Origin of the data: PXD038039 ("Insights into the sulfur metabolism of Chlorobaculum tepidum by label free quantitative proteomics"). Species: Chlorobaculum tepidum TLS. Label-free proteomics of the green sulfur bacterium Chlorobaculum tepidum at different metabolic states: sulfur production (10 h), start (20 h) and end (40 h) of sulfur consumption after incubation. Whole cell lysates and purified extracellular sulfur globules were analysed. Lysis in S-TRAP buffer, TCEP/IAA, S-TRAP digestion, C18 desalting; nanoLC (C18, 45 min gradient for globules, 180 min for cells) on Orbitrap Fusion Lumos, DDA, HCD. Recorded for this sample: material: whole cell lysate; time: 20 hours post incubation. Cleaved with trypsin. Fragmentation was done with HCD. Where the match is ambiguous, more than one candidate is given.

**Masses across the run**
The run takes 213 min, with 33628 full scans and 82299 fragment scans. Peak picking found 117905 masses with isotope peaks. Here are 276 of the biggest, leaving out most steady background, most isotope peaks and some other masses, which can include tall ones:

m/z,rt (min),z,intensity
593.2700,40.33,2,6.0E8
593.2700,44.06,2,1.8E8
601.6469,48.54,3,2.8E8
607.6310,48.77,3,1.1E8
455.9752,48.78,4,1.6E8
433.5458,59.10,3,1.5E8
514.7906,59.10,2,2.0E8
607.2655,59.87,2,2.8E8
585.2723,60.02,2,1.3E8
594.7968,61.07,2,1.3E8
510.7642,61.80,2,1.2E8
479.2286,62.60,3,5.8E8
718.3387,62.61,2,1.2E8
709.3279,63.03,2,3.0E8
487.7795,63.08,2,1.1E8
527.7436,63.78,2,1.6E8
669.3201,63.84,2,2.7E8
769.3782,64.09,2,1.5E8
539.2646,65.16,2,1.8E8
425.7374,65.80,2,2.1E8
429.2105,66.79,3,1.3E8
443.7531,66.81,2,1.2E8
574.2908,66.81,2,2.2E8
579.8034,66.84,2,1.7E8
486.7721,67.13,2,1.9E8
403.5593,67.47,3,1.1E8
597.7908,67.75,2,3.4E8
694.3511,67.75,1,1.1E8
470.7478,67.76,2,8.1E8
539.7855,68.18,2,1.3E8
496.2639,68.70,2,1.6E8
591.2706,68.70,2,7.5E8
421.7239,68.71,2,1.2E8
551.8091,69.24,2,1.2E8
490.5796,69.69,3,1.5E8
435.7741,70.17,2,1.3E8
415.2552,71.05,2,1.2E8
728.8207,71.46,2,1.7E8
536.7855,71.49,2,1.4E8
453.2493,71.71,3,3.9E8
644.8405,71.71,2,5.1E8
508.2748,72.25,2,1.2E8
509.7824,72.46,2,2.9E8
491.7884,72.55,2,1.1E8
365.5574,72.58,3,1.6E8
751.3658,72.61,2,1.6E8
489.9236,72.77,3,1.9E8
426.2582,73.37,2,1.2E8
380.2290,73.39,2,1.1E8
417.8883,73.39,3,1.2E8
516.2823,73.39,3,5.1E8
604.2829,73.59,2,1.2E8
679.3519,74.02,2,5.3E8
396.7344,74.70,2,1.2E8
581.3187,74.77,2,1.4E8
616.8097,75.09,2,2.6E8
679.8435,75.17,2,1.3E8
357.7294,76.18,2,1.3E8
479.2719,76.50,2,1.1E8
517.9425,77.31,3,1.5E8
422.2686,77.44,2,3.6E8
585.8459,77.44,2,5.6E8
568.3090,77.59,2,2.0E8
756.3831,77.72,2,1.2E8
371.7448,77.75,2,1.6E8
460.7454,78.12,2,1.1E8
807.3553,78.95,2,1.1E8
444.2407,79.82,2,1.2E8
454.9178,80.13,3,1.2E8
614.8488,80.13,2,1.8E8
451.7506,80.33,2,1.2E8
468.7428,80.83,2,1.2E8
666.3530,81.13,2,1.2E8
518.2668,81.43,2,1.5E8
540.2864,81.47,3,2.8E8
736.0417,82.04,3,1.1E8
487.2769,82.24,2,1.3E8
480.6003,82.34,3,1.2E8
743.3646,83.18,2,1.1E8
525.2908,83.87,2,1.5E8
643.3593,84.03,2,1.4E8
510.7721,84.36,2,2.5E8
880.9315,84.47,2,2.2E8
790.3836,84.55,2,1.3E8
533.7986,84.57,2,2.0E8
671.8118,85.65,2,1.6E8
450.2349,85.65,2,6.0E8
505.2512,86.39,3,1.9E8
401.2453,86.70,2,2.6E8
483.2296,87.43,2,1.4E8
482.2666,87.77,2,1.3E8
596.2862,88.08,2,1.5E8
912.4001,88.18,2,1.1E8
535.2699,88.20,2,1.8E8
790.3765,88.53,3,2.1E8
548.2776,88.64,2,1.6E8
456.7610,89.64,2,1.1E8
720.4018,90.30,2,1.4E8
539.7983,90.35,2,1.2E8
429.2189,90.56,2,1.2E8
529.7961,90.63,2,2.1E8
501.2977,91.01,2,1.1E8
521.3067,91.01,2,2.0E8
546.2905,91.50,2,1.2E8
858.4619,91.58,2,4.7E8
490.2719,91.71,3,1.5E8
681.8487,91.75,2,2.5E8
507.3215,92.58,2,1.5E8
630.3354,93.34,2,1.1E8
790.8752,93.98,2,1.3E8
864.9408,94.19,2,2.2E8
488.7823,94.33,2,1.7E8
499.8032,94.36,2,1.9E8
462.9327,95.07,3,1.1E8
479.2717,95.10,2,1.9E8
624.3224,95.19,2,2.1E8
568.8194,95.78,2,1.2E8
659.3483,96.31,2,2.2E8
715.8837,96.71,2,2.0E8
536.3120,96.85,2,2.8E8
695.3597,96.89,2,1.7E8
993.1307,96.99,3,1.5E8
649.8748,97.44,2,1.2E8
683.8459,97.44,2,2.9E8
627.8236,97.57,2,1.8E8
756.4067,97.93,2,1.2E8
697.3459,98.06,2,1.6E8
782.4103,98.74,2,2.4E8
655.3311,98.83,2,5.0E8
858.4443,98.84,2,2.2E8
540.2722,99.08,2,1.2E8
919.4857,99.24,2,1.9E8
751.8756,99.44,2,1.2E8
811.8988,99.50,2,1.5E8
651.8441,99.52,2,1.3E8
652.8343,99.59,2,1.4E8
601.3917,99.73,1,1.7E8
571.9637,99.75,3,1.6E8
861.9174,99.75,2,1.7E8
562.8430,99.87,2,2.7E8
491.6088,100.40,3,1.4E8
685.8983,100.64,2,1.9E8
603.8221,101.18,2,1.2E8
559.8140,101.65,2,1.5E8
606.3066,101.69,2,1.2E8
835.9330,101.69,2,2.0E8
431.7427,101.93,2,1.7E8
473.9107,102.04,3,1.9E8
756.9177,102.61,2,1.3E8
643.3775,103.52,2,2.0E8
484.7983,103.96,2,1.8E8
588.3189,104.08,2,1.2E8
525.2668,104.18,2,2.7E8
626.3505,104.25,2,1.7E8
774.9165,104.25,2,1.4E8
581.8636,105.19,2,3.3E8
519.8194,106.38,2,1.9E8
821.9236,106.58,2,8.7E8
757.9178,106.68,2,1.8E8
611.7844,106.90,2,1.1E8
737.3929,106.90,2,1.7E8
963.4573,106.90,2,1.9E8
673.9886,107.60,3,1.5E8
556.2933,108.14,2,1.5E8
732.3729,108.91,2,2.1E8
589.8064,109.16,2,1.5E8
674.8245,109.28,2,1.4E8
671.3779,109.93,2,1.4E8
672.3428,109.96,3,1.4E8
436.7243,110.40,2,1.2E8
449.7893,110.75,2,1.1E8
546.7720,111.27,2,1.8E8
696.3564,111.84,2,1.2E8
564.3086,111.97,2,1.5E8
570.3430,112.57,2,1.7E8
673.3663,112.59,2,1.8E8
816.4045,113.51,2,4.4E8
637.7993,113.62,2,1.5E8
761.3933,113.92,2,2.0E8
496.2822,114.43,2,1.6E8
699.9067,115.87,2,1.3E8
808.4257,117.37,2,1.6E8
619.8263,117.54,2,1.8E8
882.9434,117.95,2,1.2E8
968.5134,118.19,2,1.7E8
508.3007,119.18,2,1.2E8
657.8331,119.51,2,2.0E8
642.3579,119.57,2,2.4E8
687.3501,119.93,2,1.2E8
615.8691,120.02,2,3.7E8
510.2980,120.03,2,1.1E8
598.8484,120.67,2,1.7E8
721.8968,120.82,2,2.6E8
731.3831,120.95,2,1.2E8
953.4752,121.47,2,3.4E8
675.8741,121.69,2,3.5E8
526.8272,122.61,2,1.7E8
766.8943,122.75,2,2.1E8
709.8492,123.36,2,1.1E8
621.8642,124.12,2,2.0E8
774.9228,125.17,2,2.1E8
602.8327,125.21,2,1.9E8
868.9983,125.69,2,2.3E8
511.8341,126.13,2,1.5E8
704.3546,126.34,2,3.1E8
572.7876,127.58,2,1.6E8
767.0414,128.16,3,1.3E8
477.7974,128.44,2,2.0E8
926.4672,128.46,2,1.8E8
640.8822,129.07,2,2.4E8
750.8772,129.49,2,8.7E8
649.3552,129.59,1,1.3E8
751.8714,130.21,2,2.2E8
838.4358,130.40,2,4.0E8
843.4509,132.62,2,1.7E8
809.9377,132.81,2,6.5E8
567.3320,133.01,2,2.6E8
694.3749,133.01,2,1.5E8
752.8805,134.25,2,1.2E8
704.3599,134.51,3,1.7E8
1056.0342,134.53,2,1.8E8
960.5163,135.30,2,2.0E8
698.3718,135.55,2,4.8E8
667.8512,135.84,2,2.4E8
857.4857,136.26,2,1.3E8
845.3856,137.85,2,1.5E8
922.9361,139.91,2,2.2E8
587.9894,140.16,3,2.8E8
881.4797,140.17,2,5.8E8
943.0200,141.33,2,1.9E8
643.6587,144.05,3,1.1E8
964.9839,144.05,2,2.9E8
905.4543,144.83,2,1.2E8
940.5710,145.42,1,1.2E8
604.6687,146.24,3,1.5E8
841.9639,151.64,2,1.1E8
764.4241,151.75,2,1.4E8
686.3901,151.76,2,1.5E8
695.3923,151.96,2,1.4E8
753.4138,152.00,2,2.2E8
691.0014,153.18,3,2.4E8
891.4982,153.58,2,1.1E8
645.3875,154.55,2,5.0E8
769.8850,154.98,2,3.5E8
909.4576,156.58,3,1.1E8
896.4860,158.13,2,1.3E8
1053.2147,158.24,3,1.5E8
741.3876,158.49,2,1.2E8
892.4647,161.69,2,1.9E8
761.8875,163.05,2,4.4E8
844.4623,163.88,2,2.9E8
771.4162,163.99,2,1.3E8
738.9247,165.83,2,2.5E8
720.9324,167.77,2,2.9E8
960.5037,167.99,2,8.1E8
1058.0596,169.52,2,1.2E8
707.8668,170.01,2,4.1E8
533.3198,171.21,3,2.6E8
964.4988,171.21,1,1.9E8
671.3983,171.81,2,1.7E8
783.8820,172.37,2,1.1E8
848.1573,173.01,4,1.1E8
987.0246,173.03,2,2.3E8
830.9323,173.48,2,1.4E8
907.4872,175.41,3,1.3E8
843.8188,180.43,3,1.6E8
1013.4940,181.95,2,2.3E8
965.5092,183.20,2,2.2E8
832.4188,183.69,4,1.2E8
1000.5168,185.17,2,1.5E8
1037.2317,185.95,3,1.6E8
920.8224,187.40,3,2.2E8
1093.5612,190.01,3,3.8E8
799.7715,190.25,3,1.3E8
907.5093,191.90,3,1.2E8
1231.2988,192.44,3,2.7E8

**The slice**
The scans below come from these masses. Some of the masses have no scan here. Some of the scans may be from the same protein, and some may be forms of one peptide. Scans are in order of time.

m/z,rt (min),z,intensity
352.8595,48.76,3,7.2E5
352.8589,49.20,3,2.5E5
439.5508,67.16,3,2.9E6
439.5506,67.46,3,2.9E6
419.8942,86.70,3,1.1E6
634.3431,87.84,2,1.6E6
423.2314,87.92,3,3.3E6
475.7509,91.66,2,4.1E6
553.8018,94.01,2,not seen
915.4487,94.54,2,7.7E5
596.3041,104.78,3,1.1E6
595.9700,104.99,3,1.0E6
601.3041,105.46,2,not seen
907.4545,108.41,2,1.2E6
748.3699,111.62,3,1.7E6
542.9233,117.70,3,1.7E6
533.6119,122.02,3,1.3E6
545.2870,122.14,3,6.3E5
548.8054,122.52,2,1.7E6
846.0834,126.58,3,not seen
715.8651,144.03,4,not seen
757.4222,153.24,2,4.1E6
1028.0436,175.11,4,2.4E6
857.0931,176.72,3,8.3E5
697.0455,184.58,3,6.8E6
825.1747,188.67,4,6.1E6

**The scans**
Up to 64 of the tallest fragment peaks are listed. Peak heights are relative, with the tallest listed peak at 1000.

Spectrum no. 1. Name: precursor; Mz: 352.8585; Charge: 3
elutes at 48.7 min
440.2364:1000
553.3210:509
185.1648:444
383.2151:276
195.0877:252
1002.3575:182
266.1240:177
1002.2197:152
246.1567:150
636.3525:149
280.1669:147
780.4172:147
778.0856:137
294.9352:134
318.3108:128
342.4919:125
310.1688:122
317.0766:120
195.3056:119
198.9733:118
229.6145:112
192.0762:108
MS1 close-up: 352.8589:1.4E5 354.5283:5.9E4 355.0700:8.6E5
Peak assignments:
m/z 246.1567: y2
m/z 383.2151: y3
m/z 440.2364: y4
m/z 553.3210: y5
m/z 185.1648: a2
m/z 195.0877: internal GH
m/z 266.1240: internal GHA
Shortlist:
  IVGSM[Oxidation]IGHAR 90%
Protein: Riboflavin biosynthesis protein (ribF, Q8KFS8)

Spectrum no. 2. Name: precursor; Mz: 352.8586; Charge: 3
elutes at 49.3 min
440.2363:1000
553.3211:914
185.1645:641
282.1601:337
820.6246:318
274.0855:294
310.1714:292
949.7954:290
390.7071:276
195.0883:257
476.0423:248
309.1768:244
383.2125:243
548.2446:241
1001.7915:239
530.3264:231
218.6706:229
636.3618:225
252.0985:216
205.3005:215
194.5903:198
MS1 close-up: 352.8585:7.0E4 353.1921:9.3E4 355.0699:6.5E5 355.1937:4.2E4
The same precursor as scan 1. Shared peaks include that scan's y3, y4 and y5.
Peak assignments:
m/z 383.2125: y3
m/z 440.2363: y4
m/z 553.3211: y5
m/z 636.3618: y6-64
m/z 185.1645: a2
Shortlist:
  IVGSM[Oxidation]IGHAR 90%
Protein: Riboflavin biosynthesis protein (ribF, Q8KFS8)

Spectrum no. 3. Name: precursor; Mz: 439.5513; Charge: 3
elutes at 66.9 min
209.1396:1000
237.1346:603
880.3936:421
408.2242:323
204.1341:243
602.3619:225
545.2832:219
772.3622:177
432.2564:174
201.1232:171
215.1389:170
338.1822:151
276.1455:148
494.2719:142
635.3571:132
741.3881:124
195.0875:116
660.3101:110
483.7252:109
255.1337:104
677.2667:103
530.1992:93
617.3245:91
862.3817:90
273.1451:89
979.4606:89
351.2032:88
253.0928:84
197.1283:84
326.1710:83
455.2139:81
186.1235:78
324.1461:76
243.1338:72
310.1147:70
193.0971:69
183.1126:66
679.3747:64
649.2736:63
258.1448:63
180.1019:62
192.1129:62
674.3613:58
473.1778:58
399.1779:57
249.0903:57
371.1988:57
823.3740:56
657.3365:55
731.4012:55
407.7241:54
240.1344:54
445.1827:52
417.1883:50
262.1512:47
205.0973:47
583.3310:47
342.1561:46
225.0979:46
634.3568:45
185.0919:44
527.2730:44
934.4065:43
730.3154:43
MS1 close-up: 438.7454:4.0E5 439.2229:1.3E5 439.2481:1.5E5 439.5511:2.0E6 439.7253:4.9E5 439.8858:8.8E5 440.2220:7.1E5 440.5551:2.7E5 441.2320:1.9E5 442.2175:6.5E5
Peak assignments:
m/z 204.1341: y2
m/z 351.2032: y3
m/z 408.2242: y4
m/z 545.2832: y5
m/z 273.1451: y5^2
m/z 660.3101: y6
m/z 823.3740: y7
m/z 880.3936: y8
m/z 979.4606: y9
m/z 237.1346: b2
m/z 338.1822: b3
m/z 494.2719: b5
m/z 657.3365: b6
m/z 772.3622: b7
m/z 455.2139: b8^2
m/z 483.7252: b9^2
m/z 186.1235: y2-18
m/z 862.3817: y8-18
m/z 209.1396: a2
m/z 183.1126: internal VT-18
m/z 195.0875: internal HG
m/z 201.1232: internal VT
m/z 205.0973: internal GF
m/z 225.0979: internal DH-28
m/z 240.1344: internal TVG-18
m/z 253.0928: internal DH
m/z 258.1448: internal TVG
m/z 310.1147: internal DHG
m/z 342.1561: internal HGF
m/z 399.1779: internal HGFG
m/z 473.1778: internal GYDH
Shortlist:
  HVTVGYDHGFGK 99%
Protein: Riboflavin biosynthesis protein (ribF, Q8KFS8)

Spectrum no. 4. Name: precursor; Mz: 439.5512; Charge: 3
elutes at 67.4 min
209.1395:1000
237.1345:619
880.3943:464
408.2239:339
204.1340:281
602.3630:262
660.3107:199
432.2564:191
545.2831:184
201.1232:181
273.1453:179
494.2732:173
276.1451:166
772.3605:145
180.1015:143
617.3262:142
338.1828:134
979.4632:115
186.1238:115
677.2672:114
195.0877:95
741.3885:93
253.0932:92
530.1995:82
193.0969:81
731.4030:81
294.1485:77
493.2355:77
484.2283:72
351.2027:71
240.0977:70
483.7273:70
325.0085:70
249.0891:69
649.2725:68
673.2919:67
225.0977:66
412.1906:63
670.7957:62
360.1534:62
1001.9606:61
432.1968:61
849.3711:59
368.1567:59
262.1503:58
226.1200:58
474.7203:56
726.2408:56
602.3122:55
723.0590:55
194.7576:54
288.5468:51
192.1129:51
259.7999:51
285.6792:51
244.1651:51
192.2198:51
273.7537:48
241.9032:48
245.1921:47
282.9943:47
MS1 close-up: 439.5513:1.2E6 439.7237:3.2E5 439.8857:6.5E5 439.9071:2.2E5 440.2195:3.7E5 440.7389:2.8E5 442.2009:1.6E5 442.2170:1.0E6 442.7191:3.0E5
The same precursor as scan 3. Recurring here: scan 3's y2, y3, y4, y5, y5^2, y6, y8 and y9.
Peak assignments:
m/z 204.1340: y2
m/z 351.2027: y3
m/z 408.2239: y4
m/z 545.2831: y5
m/z 273.1453: y5^2
m/z 660.3107: y6
m/z 412.1906: y7^2
m/z 880.3943: y8
m/z 979.4632: y9
m/z 237.1345: b2
m/z 338.1828: b3
m/z 494.2732: b5
m/z 772.3605: b7
m/z 483.7273: b9^2
m/z 186.1238: y2-18
m/z 474.7203: b9-18^2
m/z 209.1395: a2
m/z 195.0877: internal HG
m/z 201.1232: internal VT
m/z 225.0977: internal DH-28
m/z 253.0932: internal DH
m/z 484.2283: b9^2 iso1
Shortlist:
  HVTVGYDHGFGK 99%
Protein: Riboflavin biosynthesis protein (ribF, Q8KFS8)

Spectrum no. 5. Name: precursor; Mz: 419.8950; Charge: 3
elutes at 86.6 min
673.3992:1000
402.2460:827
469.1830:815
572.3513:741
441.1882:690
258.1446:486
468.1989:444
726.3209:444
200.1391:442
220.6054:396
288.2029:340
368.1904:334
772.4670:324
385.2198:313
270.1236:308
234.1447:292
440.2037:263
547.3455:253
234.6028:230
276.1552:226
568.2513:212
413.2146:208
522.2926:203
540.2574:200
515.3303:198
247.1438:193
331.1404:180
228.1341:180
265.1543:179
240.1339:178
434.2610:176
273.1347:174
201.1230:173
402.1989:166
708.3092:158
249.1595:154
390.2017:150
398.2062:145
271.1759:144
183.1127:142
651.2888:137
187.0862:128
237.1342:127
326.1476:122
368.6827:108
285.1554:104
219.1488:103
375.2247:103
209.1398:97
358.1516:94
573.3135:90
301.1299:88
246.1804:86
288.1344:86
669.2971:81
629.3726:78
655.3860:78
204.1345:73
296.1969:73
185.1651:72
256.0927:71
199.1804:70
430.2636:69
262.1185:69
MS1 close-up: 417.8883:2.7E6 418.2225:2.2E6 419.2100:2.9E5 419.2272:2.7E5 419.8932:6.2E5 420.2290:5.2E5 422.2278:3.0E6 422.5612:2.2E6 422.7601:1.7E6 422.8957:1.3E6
Peak assignments:
m/z 288.2029: y2
m/z 402.2460: y3
m/z 515.3303: y4
m/z 572.3513: y5
m/z 673.3992: y6
m/z 772.4670: y7
m/z 271.1759: y2-17
m/z 385.2198: y3-17
m/z 655.3860: y6-18
m/z 331.1404: b3-18
m/z 468.1989: b4-18
m/z 469.1830: b4-17
m/z 234.6028: b4-18^2
m/z 568.2513: b5-17
m/z 669.2971: b6-17
m/z 726.3209: b7-17
m/z 183.1127: internal VT-18
m/z 200.1391: internal LN-28
m/z 201.1230: internal VT
m/z 209.1398: internal HV-28
m/z 228.1341: internal LN
m/z 237.1342: internal HV
m/z 240.1339: internal VTG-18
m/z 258.1446: internal VTG
m/z 273.1347: internal YH-28
m/z 285.1554: internal GLN
m/z 301.1299: internal YH
m/z 358.1516: internal GYH
Shortlist:
  QGYHVTGLNIR 99%
Protein: tRNA-specific 2-thiouridylase MnmA (mnmA, Q8KBD3)

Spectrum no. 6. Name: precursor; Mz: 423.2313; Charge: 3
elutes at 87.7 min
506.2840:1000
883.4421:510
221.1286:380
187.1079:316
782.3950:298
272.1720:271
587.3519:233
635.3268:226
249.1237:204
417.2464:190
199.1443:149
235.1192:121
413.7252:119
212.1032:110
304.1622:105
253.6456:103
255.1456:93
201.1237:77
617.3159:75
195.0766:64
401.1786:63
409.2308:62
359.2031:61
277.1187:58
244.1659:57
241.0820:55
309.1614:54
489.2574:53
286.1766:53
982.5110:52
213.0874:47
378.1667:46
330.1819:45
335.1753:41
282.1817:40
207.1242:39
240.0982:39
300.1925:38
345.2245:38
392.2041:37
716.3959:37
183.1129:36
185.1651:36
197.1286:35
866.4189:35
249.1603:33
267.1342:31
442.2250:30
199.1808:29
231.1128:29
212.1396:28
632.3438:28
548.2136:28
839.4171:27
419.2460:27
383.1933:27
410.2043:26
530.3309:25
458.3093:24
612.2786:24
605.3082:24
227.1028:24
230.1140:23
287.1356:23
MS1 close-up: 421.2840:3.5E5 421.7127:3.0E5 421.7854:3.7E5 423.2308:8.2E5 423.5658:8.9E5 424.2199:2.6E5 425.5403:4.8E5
Peak assignments:
m/z 272.1720: y2
m/z 409.2308: y3
m/z 506.2840: y4
m/z 253.6456: y4^2
m/z 635.3268: y5
m/z 782.3950: y6
m/z 883.4421: y7
m/z 442.2250: y7^2
m/z 982.5110: y8
m/z 187.1079: b2
m/z 286.1766: b3
m/z 255.1456: y2-17
m/z 392.2041: y3-17
m/z 489.2574: y4-17
m/z 617.3159: y5-18
m/z 309.1614: y5-18^2
m/z 866.4189: y7-17
m/z 183.1129: internal VT-18
m/z 199.1443: internal VV
m/z 201.1237: internal VT
m/z 207.1242: internal PH-28
m/z 221.1286: internal TF-28
m/z 227.1028: internal EP
m/z 231.1128: internal TF-18
m/z 235.1192: internal PH
m/z 249.1237: internal TF
m/z 277.1187: internal FE
m/z 282.1817: internal VVT-18
m/z 300.1925: internal VVT
m/z 378.1667: internal TFE
Shortlist:
  SVVVTFEPHPR 99%
Protein: Riboflavin biosynthesis protein (ribF, Q8KFS8)

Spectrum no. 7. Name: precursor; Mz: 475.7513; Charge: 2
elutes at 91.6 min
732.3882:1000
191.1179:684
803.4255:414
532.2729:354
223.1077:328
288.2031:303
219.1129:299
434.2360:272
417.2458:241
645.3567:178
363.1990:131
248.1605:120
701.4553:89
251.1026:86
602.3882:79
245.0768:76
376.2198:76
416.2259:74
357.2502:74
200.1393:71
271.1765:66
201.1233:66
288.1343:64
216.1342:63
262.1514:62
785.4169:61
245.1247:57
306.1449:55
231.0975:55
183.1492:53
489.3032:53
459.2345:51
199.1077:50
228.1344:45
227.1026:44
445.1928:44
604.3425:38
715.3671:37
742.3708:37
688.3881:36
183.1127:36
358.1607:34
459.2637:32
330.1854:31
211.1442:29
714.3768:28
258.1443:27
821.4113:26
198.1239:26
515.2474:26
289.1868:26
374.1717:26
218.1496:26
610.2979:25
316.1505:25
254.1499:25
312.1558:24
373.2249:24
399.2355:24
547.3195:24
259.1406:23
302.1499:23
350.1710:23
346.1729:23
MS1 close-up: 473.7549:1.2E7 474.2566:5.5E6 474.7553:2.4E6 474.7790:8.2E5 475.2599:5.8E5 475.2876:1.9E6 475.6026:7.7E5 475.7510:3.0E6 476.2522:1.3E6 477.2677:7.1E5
Peak assignments:
m/z 288.2031: y2
m/z 417.2458: y3
m/z 532.2729: y4
m/z 645.3567: y5
m/z 732.3882: y6
m/z 803.4255: y7
m/z 219.1129: b2
m/z 306.1449: b3
m/z 271.1765: y2-17
m/z 399.2355: y3-18
m/z 515.2474: y4-17
m/z 714.3768: y6-18
m/z 715.3671: y6-17
m/z 785.4169: y7-18
m/z 288.1343: b3-18
m/z 191.1179: a2
m/z 183.1127: internal SI-18
m/z 201.1233: internal SI
m/z 245.0768: internal DE
m/z 316.1505: internal SID
m/z 358.1607: internal IDE
m/z 445.1928: internal SIDE
Shortlist:
  FASIDELR 99%
Protein: Riboflavin biosynthesis protein (ribF, Q8KFS8)

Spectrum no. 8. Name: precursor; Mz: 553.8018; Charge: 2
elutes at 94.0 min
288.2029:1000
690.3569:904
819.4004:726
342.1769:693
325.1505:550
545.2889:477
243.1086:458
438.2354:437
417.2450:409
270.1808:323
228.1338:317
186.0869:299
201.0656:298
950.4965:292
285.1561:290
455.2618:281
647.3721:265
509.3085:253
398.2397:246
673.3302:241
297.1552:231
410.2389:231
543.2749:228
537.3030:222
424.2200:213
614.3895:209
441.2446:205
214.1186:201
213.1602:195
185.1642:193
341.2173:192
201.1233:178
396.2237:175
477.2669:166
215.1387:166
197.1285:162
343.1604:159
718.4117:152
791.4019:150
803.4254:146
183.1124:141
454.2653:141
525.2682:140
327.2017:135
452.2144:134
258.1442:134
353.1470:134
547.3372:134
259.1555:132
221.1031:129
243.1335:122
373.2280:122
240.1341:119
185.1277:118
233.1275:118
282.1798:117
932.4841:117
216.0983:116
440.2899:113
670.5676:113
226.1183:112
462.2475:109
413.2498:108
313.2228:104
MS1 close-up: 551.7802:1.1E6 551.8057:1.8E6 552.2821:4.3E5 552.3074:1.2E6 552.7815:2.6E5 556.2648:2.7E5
Against scan 7, the neutral mass is about 156.10 Da heavier. The peaks in common include scan 7's y2, y3 and y7. Shifted by that mass: that scan's b3 to 462.2475 (b4 here).
Peak assignments:
m/z 288.2029: y2
m/z 417.2450: y3
m/z 803.4254: y7
m/z 950.4965: y8
m/z 462.2475: b4
m/z 690.3569: b6
m/z 819.4004: b7
m/z 932.4841: b8
m/z 673.3302: b6-17
m/z 791.4019: a7
m/z 545.2889: prec-17^2
Shortlist:
  RFASIDELR 99%
Protein: Riboflavin biosynthesis protein (ribF, Q8KFS8)

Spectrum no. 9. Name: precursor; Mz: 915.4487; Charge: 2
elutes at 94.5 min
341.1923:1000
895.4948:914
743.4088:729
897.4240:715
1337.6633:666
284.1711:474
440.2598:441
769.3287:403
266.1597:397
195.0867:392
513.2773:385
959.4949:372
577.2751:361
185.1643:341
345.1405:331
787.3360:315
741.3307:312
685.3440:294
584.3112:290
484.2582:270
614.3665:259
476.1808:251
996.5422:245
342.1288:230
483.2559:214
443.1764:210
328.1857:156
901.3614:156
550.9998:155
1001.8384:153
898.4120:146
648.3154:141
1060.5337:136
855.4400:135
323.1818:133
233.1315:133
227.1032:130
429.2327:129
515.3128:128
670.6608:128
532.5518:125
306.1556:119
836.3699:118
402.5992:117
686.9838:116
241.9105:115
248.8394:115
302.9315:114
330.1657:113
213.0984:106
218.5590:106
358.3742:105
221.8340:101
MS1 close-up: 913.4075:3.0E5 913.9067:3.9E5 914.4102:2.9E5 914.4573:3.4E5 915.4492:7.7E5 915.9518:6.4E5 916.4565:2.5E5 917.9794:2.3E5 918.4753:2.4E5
Peak assignments:
m/z 577.2751: y5
m/z 648.3154: y6
m/z 959.4949: y9
m/z 1060.5337: y10
m/z 328.1857: b3
m/z 429.2327: b4
m/z 513.2773: y5-64
m/z 584.3112: y6-64
m/z 895.4948: y9-64
m/z 996.5422: y10-64
m/z 1337.6633: y13-64
m/z 185.1643: a2
Shortlist:
  VLDTPEDTPTLAPSAM[Oxidation]R 90%
Protein: tRNA-specific 2-thiouridylase MnmA (mnmA, Q8KBD3)

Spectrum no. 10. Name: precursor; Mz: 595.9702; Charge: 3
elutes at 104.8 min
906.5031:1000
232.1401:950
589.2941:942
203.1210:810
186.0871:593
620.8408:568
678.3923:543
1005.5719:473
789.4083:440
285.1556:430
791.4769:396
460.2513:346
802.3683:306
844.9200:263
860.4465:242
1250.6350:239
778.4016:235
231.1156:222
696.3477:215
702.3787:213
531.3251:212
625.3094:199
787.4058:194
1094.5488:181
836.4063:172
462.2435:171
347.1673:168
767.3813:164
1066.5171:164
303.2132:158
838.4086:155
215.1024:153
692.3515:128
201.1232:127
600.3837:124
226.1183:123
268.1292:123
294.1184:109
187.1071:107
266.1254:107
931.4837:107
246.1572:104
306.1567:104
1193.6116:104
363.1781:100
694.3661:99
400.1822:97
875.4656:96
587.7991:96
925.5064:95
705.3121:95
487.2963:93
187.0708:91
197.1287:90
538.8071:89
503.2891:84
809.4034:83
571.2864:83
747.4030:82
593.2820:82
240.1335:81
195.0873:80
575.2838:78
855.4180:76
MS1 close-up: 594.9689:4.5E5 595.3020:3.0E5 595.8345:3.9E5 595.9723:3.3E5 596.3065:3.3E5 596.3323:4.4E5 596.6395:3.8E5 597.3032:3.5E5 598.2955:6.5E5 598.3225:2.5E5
Peak assignments:
m/z 232.1401: y2
m/z 347.1673: y3
m/z 460.2513: y4
m/z 589.2941: y5
m/z 702.3787: y6
m/z 789.4083: y7
m/z 860.4465: y8
m/z 931.4837: y9
m/z 1094.5488: y10
m/z 1193.6116: y11
m/z 1250.6350: y12
m/z 778.4016: y15^2
m/z 231.1156: b2
m/z 593.2820: b6
m/z 692.3515: b7
m/z 855.4180: b8
m/z 571.2864: y5-18
m/z 1066.5171: b11-18
m/z 203.1210: a2
m/z 266.1254: internal AHG
m/z 306.1567: internal PAH
m/z 363.1781: internal PAHG
m/z 462.2435: internal PAHGV
m/z 625.3094: internal PAHGVY
Shortlist:
  MVPAHGVYAASIEIDGR 99%
Protein: Riboflavin biosynthesis protein (ribF, Q8KFS8)

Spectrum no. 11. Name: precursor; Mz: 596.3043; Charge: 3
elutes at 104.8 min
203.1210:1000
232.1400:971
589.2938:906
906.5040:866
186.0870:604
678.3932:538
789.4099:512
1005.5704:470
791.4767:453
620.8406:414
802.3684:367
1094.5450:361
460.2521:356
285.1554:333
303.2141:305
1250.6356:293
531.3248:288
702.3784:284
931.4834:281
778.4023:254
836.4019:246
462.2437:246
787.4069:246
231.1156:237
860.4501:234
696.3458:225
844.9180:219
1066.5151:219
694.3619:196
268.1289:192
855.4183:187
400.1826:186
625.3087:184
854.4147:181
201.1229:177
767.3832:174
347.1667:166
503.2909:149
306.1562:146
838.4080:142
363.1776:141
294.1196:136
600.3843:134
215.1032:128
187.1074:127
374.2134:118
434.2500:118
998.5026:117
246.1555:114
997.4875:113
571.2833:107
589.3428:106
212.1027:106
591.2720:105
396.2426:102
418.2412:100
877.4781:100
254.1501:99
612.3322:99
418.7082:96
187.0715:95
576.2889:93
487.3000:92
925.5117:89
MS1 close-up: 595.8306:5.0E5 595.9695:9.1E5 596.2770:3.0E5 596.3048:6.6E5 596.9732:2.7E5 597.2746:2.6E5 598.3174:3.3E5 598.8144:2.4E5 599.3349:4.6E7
Peak assignments:
m/z 232.1400: y2
m/z 347.1667: y3
m/z 460.2521: y4
m/z 589.2938: y5
m/z 702.3784: y6
m/z 789.4099: y7
m/z 860.4501: y8
m/z 931.4834: y9
m/z 1094.5450: y10
m/z 1250.6356: y12
m/z 778.4023: y15^2
m/z 231.1156: b2
m/z 855.4183: b8
m/z 997.4875: b10
m/z 571.2833: y5-18
m/z 1066.5151: b11-18
m/z 203.1210: a2
m/z 201.1229: internal SI
m/z 306.1562: internal PAH
m/z 363.1776: internal PAHG
m/z 462.2437: internal PAHGV
m/z 625.3087: internal PAHGVY
Shortlist:
  MVPAHGVYAASIEIDGR with an M+1 precursor 99%
Protein: Riboflavin biosynthesis protein (ribF, Q8KFS8)

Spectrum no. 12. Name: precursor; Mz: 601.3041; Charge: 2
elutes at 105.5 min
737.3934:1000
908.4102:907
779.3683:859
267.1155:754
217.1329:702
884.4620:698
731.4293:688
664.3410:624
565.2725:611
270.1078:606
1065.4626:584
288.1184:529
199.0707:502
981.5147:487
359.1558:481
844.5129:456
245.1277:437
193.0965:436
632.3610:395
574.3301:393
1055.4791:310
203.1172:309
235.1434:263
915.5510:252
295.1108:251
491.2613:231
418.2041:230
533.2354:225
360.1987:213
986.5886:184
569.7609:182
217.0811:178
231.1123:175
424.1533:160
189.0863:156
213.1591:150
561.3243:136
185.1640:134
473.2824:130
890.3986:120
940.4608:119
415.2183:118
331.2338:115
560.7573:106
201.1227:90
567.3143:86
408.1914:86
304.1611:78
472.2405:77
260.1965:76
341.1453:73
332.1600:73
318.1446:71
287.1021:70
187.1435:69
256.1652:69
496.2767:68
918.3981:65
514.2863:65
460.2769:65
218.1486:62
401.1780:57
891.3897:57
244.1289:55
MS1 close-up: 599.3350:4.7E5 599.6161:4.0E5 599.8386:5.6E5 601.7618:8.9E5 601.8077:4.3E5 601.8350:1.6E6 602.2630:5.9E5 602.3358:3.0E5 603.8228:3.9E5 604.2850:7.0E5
Peak assignments:
m/z 360.1987: y3
m/z 473.2824: y4
m/z 574.3301: y5
m/z 737.3934: y6
m/z 884.4620: y7
m/z 981.5147: y8
m/z 491.2613: y8^2
m/z 318.1446: b3
m/z 193.0965: a2
m/z 408.1914: internal YPF
Shortlist:
  GYPFYTIGQR 99%
Protein: tRNA-specific 2-thiouridylase MnmA (mnmA, Q8KBD3)
Apparently also in the isolation window: DTAAIVATELAK, 2+, precursor 601.84. Ions: b2 217.0811, y2 218.1486, b3 288.1184, y3 331.2338, b4 359.1558, y4 460.2769, b5 472.2405, y5 561.3243, y6 632.3610, y7 731.4293, y8 844.5129, y9 915.5510, y10 986.5886

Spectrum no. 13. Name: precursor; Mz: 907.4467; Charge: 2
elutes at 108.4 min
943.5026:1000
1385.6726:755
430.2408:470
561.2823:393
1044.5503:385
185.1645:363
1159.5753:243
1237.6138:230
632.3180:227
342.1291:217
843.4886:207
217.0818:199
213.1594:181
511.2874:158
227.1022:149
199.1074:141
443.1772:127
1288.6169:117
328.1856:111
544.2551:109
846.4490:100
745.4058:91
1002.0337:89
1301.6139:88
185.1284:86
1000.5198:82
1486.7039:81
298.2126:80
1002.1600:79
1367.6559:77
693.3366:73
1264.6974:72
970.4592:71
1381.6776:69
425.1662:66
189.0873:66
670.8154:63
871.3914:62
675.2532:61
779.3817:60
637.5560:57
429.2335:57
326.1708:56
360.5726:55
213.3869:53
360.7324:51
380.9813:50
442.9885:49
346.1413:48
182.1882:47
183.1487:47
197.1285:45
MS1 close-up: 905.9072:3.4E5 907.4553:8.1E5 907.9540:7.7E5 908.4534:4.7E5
Compared with scan 9, this peptide measures about 16.00 Da lighter. The peaks in common include that scan's b3 and b4. Moved by the same mass: that scan's y5 to 561.2823, y6 to 632.3180, y9 to 943.5026, y10 to 1044.5503.
Peak assignments:
m/z 561.2823: y5
m/z 632.3180: y6
m/z 745.4058: y7
m/z 846.4490: y8
m/z 943.5026: y9
m/z 1044.5503: y10
m/z 1159.5753: y11
m/z 1288.6169: y12
m/z 1385.6726: y13
m/z 693.3366: y13^2
m/z 213.1594: b2
m/z 328.1856: b3
m/z 429.2335: b4
m/z 544.2551: y5-17
m/z 1367.6559: y13-18
m/z 185.1645: a2
m/z 185.1284: internal LA
m/z 189.0873: internal DT-28
m/z 199.1074: internal TP
m/z 217.0818: internal DT
m/z 227.1022: internal PE
m/z 342.1291: internal PED
m/z 443.1772: internal DTPE
Shortlist:
  VLDTPEDTPTLAPSAMR 90%
Protein: tRNA-specific 2-thiouridylase MnmA (mnmA, Q8KBD3)

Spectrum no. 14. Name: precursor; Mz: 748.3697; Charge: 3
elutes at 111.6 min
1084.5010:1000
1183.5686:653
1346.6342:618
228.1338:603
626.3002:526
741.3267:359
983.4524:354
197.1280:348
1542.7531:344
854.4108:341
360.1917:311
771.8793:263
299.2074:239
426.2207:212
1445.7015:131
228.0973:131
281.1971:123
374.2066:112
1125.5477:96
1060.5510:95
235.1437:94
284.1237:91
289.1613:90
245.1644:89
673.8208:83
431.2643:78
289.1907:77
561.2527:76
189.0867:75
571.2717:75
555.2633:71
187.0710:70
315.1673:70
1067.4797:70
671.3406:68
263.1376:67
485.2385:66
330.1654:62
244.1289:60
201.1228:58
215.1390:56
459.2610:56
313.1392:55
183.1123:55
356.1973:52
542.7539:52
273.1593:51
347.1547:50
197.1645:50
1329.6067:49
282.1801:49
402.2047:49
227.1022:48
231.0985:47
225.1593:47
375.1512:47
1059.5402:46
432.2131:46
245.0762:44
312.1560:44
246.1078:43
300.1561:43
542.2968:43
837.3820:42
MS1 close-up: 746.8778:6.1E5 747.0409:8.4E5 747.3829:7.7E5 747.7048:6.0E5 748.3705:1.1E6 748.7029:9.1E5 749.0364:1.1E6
Peak assignments:
m/z 289.1613: y2
m/z 426.2207: y3
m/z 555.2633: y4
m/z 626.3002: y5
m/z 741.3267: y6
m/z 854.4108: y7
m/z 983.4524: y8
m/z 1084.5010: y9
m/z 542.7539: y9^2
m/z 1183.5686: y10
m/z 1346.6342: y11
m/z 673.8208: y11^2
m/z 1445.7015: y12
m/z 1542.7531: y13
m/z 771.8793: y13^2
m/z 228.1338: b3
m/z 837.3820: y7-17
m/z 1067.4797: y9-17
m/z 1329.6067: y11-17
m/z 183.1123: internal VT-18
m/z 187.0710: internal GE
m/z 189.0867: internal ST
m/z 197.1280: internal PV
m/z 201.1228: internal VT
m/z 227.1022: internal EP
m/z 228.0973: internal STG-18
m/z 231.0985: internal TE
m/z 235.1437: internal VY-28
m/z 244.1289: internal GVS
m/z 246.1078: internal STG
m/z 263.1376: internal VY
m/z 284.1237: internal GEP
m/z 300.1561: internal IDA
m/z 312.1560: internal VTE-18
m/z 330.1654: internal VTE
m/z 360.1917: internal PVY
m/z 375.1512: internal STGE
m/z 459.2610: internal PVYV
Shortlist:
  GLGVSTGEPVYVTEIDAEHNR 99%
Protein: tRNA-specific 2-thiouridylase MnmA (mnmA, Q8KBD3)

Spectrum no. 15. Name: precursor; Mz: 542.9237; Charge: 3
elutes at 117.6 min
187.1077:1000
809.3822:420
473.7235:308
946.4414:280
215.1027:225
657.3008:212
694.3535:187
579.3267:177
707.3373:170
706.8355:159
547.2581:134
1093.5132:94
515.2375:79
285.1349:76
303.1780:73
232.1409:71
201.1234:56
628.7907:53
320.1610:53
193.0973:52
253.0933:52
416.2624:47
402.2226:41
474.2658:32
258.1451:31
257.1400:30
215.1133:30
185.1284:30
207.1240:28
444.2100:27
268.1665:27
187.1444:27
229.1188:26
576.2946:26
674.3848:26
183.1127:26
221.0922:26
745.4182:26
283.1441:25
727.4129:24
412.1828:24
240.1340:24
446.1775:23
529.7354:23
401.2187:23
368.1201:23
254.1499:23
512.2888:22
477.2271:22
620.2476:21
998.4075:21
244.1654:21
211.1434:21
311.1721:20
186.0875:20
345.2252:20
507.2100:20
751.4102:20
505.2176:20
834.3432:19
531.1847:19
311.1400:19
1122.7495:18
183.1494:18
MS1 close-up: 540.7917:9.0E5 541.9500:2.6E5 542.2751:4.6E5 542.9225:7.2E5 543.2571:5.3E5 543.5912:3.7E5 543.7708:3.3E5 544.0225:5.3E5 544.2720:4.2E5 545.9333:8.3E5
Peak assignments:
m/z 232.1409: y2
m/z 303.1780: y3
m/z 416.2624: y4
m/z 579.3267: y5
m/z 694.3535: y6
m/z 809.3822: y7
m/z 946.4414: y8
m/z 473.7235: y8^2
m/z 1093.5132: y9
m/z 547.2581: y9^2
m/z 628.7907: y10^2
m/z 657.3008: y11^2
m/z 706.8355: y12^2
m/z 215.1027: b2
m/z 215.1133: y2-17
m/z 187.1077: a2
m/z 185.1284: internal LA
m/z 193.0973: internal GY-28
m/z 221.0922: internal GY
m/z 253.0933: internal HD
m/z 257.1400: internal FH-28
m/z 283.1441: internal YF-28
m/z 285.1349: internal FH
m/z 311.1400: internal YF
m/z 320.1610: internal VGY
m/z 368.1201: internal HDD
m/z 505.2176: internal GYFH
m/z 507.2100: internal DDYL
m/z 531.1847: internal HDDY
m/z 707.3373: y12^2 iso1
Shortlist:
  DVVGYFHDDYLAGR 99%
Protein: tRNA-specific 2-thiouridylase MnmA (mnmA, Q8KBD3)

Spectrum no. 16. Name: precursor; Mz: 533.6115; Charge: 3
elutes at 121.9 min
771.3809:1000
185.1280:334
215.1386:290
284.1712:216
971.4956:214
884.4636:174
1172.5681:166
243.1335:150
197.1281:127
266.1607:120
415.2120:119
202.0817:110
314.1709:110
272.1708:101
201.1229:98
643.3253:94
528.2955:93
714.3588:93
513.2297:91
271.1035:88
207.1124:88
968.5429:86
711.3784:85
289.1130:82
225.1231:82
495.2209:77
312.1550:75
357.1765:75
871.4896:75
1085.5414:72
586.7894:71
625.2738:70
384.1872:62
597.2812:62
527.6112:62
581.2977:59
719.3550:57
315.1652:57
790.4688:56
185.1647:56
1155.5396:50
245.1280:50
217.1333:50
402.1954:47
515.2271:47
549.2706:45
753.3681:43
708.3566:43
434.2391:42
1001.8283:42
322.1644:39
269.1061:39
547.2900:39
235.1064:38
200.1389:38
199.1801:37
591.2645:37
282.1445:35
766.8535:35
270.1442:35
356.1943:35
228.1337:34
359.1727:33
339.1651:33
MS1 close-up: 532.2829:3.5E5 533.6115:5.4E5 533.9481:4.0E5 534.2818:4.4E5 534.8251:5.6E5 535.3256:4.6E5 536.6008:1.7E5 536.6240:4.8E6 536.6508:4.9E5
Peak assignments:
m/z 284.1712: y2
m/z 415.2120: y3
m/z 528.2955: y4
m/z 643.3253: y5
m/z 322.1644: y5^2
m/z 714.3588: y6
m/z 771.3809: y7
m/z 884.4636: y8
m/z 971.4956: y9
m/z 1085.5414: y10
m/z 1172.5681: y11
m/z 586.7894: y11^2
m/z 185.1280: b2
m/z 314.1709: b3
m/z 266.1607: y2-18
m/z 753.3681: y7-18
m/z 1155.5396: y11-17
m/z 527.6112: prec-18^3
m/z 201.1229: internal LS
m/z 202.0817: internal SN
m/z 215.1386: internal LE-28
m/z 225.1231: internal LE-18
m/z 243.1335: internal LE
m/z 269.1061: internal MH
m/z 271.1035: internal SNS-18
m/z 289.1130: internal SNS
m/z 315.1652: internal LSN
m/z 357.1765: internal IGAD
m/z 402.1954: internal LSNS
Shortlist:
  ALELSNSIGADLMHK 99%
Protein: Chemotaxis methyl-accepting receptor HlyB-like 4HB MCP domain-containing protein (CT1401, Q8KCL4)

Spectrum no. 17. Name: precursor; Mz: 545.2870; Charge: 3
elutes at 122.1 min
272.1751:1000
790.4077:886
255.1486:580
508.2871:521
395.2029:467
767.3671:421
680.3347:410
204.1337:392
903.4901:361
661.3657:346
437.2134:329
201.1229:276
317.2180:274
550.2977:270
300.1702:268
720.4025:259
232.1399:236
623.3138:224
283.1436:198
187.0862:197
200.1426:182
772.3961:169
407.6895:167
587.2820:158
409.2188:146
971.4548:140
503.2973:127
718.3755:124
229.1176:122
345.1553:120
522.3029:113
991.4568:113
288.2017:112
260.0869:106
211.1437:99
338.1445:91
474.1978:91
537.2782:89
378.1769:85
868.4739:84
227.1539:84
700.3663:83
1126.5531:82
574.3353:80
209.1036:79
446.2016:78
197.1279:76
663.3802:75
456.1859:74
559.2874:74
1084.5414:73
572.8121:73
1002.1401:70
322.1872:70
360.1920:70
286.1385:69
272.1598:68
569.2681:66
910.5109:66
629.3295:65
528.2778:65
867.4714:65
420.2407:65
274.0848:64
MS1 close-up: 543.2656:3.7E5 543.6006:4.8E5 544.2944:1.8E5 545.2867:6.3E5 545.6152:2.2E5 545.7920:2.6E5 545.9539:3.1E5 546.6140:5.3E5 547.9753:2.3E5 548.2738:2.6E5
Peak assignments:
m/z 232.1399: y2
m/z 395.2029: y3
m/z 508.2871: y4
m/z 623.3138: y5
m/z 680.3347: y6
m/z 767.3671: y7
m/z 971.4548: y9
m/z 1084.5414: y10
m/z 229.1176: b2
m/z 437.2134: b4
m/z 550.2977: b5
m/z 663.3802: b6
m/z 720.4025: b7
m/z 867.4714: b8
m/z 1126.5531: b11
m/z 378.1769: y3-17
m/z 201.1229: a2
m/z 272.1598: a3
m/z 409.2188: a4
m/z 522.3029: a5
m/z 260.0869: internal SGD
m/z 286.1385: internal GDL
m/z 322.1872: internal AHI
m/z 338.1445: internal EAH
Shortlist:
  VEAHIIGFSGDLYGR 90%
Protein: Riboflavin biosynthesis protein (ribF, Q8KFS8)

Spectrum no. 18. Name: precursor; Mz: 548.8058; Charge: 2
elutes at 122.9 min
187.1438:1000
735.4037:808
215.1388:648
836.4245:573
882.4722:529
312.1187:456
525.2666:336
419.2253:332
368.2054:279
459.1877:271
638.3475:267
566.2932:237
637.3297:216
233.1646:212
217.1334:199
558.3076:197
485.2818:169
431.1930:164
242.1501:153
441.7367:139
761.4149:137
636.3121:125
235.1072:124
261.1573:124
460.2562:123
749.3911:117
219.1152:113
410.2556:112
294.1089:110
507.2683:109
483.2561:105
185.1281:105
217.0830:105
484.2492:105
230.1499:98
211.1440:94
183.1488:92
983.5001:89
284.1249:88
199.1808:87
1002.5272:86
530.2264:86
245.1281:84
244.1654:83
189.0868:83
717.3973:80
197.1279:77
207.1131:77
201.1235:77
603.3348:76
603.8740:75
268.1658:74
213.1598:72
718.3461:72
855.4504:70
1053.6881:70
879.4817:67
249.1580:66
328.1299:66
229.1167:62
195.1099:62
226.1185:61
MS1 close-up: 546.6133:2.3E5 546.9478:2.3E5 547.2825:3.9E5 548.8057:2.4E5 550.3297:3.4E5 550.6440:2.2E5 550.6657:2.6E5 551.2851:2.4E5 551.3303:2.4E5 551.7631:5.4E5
Peak assignments:
m/z 525.2666: y5
m/z 638.3475: y6
m/z 735.4037: y7
m/z 368.2054: y7^2
m/z 882.4722: y8
m/z 441.7367: y8^2
m/z 215.1388: b2
m/z 230.1499: y2-18
m/z 717.3973: y7-18
m/z 197.1279: b2-18
m/z 187.1438: a2
m/z 268.1658: internal PLG
Shortlist:
  TLFPLGGYTK 90%
Protein: tRNA-specific 2-thiouridylase MnmA (mnmA, Q8KBD3)

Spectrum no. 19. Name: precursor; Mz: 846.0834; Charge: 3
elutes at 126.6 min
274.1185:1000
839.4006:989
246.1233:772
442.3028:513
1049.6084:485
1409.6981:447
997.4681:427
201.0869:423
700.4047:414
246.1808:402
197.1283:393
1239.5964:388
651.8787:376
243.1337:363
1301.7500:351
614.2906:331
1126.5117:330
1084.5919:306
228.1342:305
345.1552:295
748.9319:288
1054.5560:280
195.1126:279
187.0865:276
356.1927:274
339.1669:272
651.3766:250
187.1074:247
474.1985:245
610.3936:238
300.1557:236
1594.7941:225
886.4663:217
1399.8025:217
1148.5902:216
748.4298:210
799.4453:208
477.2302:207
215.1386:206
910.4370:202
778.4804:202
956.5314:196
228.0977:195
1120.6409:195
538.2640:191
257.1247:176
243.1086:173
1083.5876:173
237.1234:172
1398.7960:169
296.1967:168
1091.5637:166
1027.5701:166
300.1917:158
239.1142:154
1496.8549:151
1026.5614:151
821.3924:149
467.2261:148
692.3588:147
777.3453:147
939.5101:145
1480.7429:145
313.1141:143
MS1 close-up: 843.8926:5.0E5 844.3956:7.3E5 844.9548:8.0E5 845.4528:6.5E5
Peak assignments:
m/z 477.2302: y4
m/z 614.2906: y5
m/z 839.4006: y7
m/z 910.4370: y8
m/z 997.4681: y9
m/z 1126.5117: y10
m/z 1239.5964: y11
m/z 1409.6981: y13
m/z 1480.7429: y14
m/z 1594.7941: y15
m/z 274.1185: b2
m/z 345.1552: b3
m/z 474.1985: b4
m/z 821.3924: y7-18
m/z 246.1233: a2
m/z 243.1086: internal NAG
m/z 300.1557: internal AEV
m/z 356.1927: internal VQQ
Shortlist:
  SWAEVQQINAGLLESAPQHTNDK 99%
Protein: Chemotaxis methyl-accepting receptor HlyB-like 4HB MCP domain-containing protein (CT1401, Q8KCL4)

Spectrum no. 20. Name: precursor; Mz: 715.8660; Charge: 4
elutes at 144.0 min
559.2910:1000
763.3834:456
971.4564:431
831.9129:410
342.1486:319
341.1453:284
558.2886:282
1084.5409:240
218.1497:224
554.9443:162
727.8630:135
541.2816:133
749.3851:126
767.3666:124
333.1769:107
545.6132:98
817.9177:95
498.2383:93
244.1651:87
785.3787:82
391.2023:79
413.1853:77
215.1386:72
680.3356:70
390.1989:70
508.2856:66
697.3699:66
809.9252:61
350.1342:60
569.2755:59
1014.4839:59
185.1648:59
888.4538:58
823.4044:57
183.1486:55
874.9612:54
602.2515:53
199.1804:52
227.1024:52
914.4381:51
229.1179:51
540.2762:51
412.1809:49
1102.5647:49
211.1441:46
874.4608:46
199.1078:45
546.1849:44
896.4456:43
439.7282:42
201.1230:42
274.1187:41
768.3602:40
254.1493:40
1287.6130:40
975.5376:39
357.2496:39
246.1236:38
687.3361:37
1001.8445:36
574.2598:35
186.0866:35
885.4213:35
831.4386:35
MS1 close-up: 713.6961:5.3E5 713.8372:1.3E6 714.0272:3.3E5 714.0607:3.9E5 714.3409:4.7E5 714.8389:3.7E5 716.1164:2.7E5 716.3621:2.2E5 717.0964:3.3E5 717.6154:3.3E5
Peak assignments:
m/z 508.2856: y4
m/z 680.3356: y6
m/z 767.3666: y7
m/z 914.4381: y8
m/z 1084.5409: y10
m/z 785.3787: b7
m/z 727.8630: b13^2
m/z 763.3834: b14^2
m/z 831.9129: b15^2
m/z 554.9443: b15^3
m/z 888.4538: b16^2
m/z 823.4044: b15-17^2
Shortlist:
  RPTVSEDGEVRVEAHIIGFSGDLYGR with an M+1 precursor 90%
Protein: Riboflavin biosynthesis protein (ribF, Q8KFS8)

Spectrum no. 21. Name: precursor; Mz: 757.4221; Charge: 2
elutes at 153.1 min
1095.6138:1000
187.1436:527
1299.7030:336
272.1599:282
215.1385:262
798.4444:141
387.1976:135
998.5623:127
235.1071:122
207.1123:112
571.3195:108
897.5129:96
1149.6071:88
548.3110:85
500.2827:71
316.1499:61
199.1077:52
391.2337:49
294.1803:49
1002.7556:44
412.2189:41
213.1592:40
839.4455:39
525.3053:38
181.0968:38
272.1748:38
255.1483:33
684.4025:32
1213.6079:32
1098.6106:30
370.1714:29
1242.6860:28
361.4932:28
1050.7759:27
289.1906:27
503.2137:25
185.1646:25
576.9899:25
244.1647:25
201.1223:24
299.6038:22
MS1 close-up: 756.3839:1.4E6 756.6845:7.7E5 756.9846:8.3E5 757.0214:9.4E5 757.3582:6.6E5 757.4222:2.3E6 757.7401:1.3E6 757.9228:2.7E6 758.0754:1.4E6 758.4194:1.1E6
Peak assignments:
m/z 387.1976: y3
m/z 500.2827: y4
m/z 571.3195: y5
m/z 684.4025: y6
m/z 798.4444: y7
m/z 897.5129: y8
m/z 998.5623: y9
m/z 1095.6138: y10
m/z 548.3110: y10^2
m/z 1242.6860: y11
m/z 1299.7030: y12
m/z 215.1385: b2
m/z 272.1599: b3
m/z 370.1714: y3-17
m/z 187.1436: a2
m/z 244.1647: a3
m/z 181.0968: internal PT-18
m/z 199.1077: internal PT
m/z 201.1223: internal TV
m/z 412.2189: internal PTVN
m/z 525.3053: internal PTVNL
Shortlist:
  TIGFPTVNLALPDR 99%
Protein: Riboflavin biosynthesis protein (ribF, Q8KFS8)

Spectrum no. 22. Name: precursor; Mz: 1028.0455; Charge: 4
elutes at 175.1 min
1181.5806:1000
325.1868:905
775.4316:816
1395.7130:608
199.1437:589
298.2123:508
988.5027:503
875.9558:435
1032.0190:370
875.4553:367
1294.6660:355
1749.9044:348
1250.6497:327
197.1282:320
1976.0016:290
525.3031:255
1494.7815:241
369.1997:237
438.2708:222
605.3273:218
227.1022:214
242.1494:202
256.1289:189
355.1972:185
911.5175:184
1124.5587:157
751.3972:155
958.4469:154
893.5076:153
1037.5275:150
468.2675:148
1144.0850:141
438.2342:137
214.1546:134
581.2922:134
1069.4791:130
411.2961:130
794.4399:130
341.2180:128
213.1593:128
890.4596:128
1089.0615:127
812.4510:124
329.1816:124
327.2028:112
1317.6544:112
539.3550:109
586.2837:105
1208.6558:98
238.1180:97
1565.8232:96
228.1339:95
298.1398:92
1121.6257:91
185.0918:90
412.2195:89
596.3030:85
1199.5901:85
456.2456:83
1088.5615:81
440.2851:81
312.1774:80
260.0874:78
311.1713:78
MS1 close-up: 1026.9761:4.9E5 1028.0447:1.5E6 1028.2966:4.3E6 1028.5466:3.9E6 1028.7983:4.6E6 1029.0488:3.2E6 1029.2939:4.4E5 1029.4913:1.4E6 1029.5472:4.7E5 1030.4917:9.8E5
Peak assignments:
m/z 312.1774: y2
m/z 369.1997: y3
m/z 468.2675: y4
m/z 605.3273: y5
m/z 775.4316: y7
m/z 890.4596: y8
m/z 1037.5275: y9
m/z 1124.5587: y10
m/z 1181.5806: y11
m/z 1294.6660: y12
m/z 1395.7130: y13
m/z 1494.7815: y14
m/z 1565.8232: y15
m/z 1749.9044: y17
m/z 875.4553: y17^2
m/z 1976.0016: y19
m/z 988.5027: y19^2
m/z 1032.0190: y20^2
m/z 1088.5615: y21^2
m/z 1250.6497: y24^2
m/z 199.1437: b2
m/z 298.2123: b3
m/z 411.2961: b4
m/z 539.3550: b5
m/z 812.4510: b8
m/z 911.5175: b9
m/z 1144.0850: y22-17^2
m/z 794.4399: b8-18
m/z 893.5076: b9-18
m/z 1121.6257: b11-18
m/z 1208.6558: b12-18
m/z 185.0918: internal SP
m/z 197.1282: internal PV
m/z 213.1593: internal VL
m/z 214.1546: internal LQ-28
m/z 227.1022: internal PE
m/z 228.1339: internal VQ
m/z 238.1180: internal PSA-18
m/z 242.1494: internal LQ
m/z 256.1289: internal PSA
m/z 311.1713: internal QLS-18
m/z 325.1868: internal PVQ
m/z 329.1816: internal QLS
m/z 341.2180: internal VLQ
m/z 355.1972: internal PSAV
m/z 438.2708: internal LPVQ
m/z 440.2851: internal VVLQ
m/z 456.2456: internal PSAVT
m/z 525.3031: internal PVQLS
m/z 581.2922: internal PEPSAV
m/z 875.9558: y17^2 iso1
m/z 1089.0615: y21^2 iso1
Shortlist:
  VVVLQGDTVLDSVNGLPVQLSPEPSAVTIGSFDGLHVGHR 99%
Protein: Riboflavin biosynthesis protein (ribF, Q8KFS8)

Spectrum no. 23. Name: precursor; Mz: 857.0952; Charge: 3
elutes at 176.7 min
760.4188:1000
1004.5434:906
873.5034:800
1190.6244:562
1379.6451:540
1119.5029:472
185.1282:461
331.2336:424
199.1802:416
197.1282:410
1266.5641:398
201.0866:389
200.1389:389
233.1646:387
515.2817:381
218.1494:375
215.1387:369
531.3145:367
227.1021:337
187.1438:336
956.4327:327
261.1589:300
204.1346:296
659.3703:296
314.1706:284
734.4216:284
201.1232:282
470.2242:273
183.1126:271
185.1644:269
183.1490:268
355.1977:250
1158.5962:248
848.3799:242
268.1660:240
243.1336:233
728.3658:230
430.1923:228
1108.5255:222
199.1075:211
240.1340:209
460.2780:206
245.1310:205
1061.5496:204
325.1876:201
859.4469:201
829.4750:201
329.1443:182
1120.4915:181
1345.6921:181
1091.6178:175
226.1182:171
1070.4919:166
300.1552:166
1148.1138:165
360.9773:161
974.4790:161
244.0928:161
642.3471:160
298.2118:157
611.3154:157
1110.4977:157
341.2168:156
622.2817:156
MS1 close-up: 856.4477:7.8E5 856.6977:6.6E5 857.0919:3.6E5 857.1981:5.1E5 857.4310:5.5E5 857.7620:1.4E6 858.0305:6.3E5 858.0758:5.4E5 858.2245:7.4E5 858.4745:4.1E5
Peak assignments:
m/z 218.1494: y2
m/z 331.2336: y3
m/z 460.2780: y4
m/z 531.3145: y5
m/z 659.3703: y6
m/z 760.4188: y7
m/z 873.5034: y8
m/z 1004.5434: y9
m/z 1190.6244: y10
m/z 956.4327: b9
m/z 1119.5029: b10
m/z 1266.5641: b11
m/z 1379.6451: b12
m/z 200.1389: y2-18
m/z 201.1232: y2-17
m/z 642.3471: y6-17
m/z 314.1706: internal AEL
m/z 329.1443: internal QAE
m/z 355.1977: internal PEK
m/z 430.1923: internal TQAE
m/z 470.2242: internal DPEK
Shortlist:
  GVDPEKDQSYFLWMLTQAELAK 99%
Protein: tRNA-specific 2-thiouridylase MnmA (mnmA, Q8KBD3)

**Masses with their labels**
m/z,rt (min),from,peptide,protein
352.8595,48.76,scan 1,IVGSM[Oxidation]IGHAR,ribF
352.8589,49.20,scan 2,IVGSM[Oxidation]IGHAR,ribF
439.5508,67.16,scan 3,HVTVGYDHGFGK,ribF
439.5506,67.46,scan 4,HVTVGYDHGFGK,ribF
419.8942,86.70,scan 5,QGYHVTGLNIR,mnmA
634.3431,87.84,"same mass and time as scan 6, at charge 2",SVVVTFEPHPR,ribF
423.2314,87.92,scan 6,SVVVTFEPHPR,ribF
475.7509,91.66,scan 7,FASIDELR,ribF
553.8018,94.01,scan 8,RFASIDELR,ribF
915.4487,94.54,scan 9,VLDTPEDTPTLAPSAM[Oxidation]R,mnmA
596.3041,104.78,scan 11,MVPAHGVYAASIEIDGR with an M+1 precursor,ribF
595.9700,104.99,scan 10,MVPAHGVYAASIEIDGR,ribF
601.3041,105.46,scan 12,GYPFYTIGQR,mnmA
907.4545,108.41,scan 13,VLDTPEDTPTLAPSAMR,mnmA
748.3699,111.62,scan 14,GLGVSTGEPVYVTEIDAEHNR,mnmA
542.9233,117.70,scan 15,DVVGYFHDDYLAGR,mnmA
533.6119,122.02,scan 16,ALELSNSIGADLMHK,Chemotaxis methyl-accepting receptor HlyB-like 4HB MCP domain-containing protein (Q8KCL4)
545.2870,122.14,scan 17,VEAHIIGFSGDLYGR,ribF
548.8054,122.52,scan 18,TLFPLGGYTK,mnmA
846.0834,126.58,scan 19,SWAEVQQINAGLLESAPQHTNDK,Chemotaxis methyl-accepting receptor HlyB-like 4HB MCP domain-containing protein (Q8KCL4)
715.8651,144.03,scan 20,RPTVSEDGEVRVEAHIIGFSGDLYGR with an M+1 precursor,ribF
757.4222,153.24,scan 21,TIGFPTVNLALPDR,ribF
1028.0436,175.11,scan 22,VVVLQGDTVLDSVNGLPVQLSPEPSAVTIGSFDGLHVGHR,ribF
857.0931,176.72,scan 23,GVDPEKDQSYFLWMLTQAELAK,mnmA
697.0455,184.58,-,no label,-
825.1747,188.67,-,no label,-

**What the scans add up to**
- Scans 1, 2, 3, 4, 6, 7, 8, 10, 11, 17, 20, 21 and 22: 10 peptides of Riboflavin biosynthesis protein (ribF, Q8KFS8). These scans cover residues 3-42, 44-53, 59-69, 131-142, 215-228, 231-247, 258-283 and 298-306 of its 321 residues.
- Scans 5, 9, 12, 13, 14, 15, 18 and 23: 7 peptides of tRNA-specific 2-thiouridylase MnmA (mnmA, Q8KBD3). These scans cover residues 27-54, 77-90, 139-170, 234-243 and 245-265 of its 366 residues.
- Scans 16 and 19: 2 peptides of Chemotaxis methyl-accepting receptor HlyB-like 4HB MCP domain-containing protein (CT1401, Q8KCL4). These scans cover residues 123-160 of its 303 residues.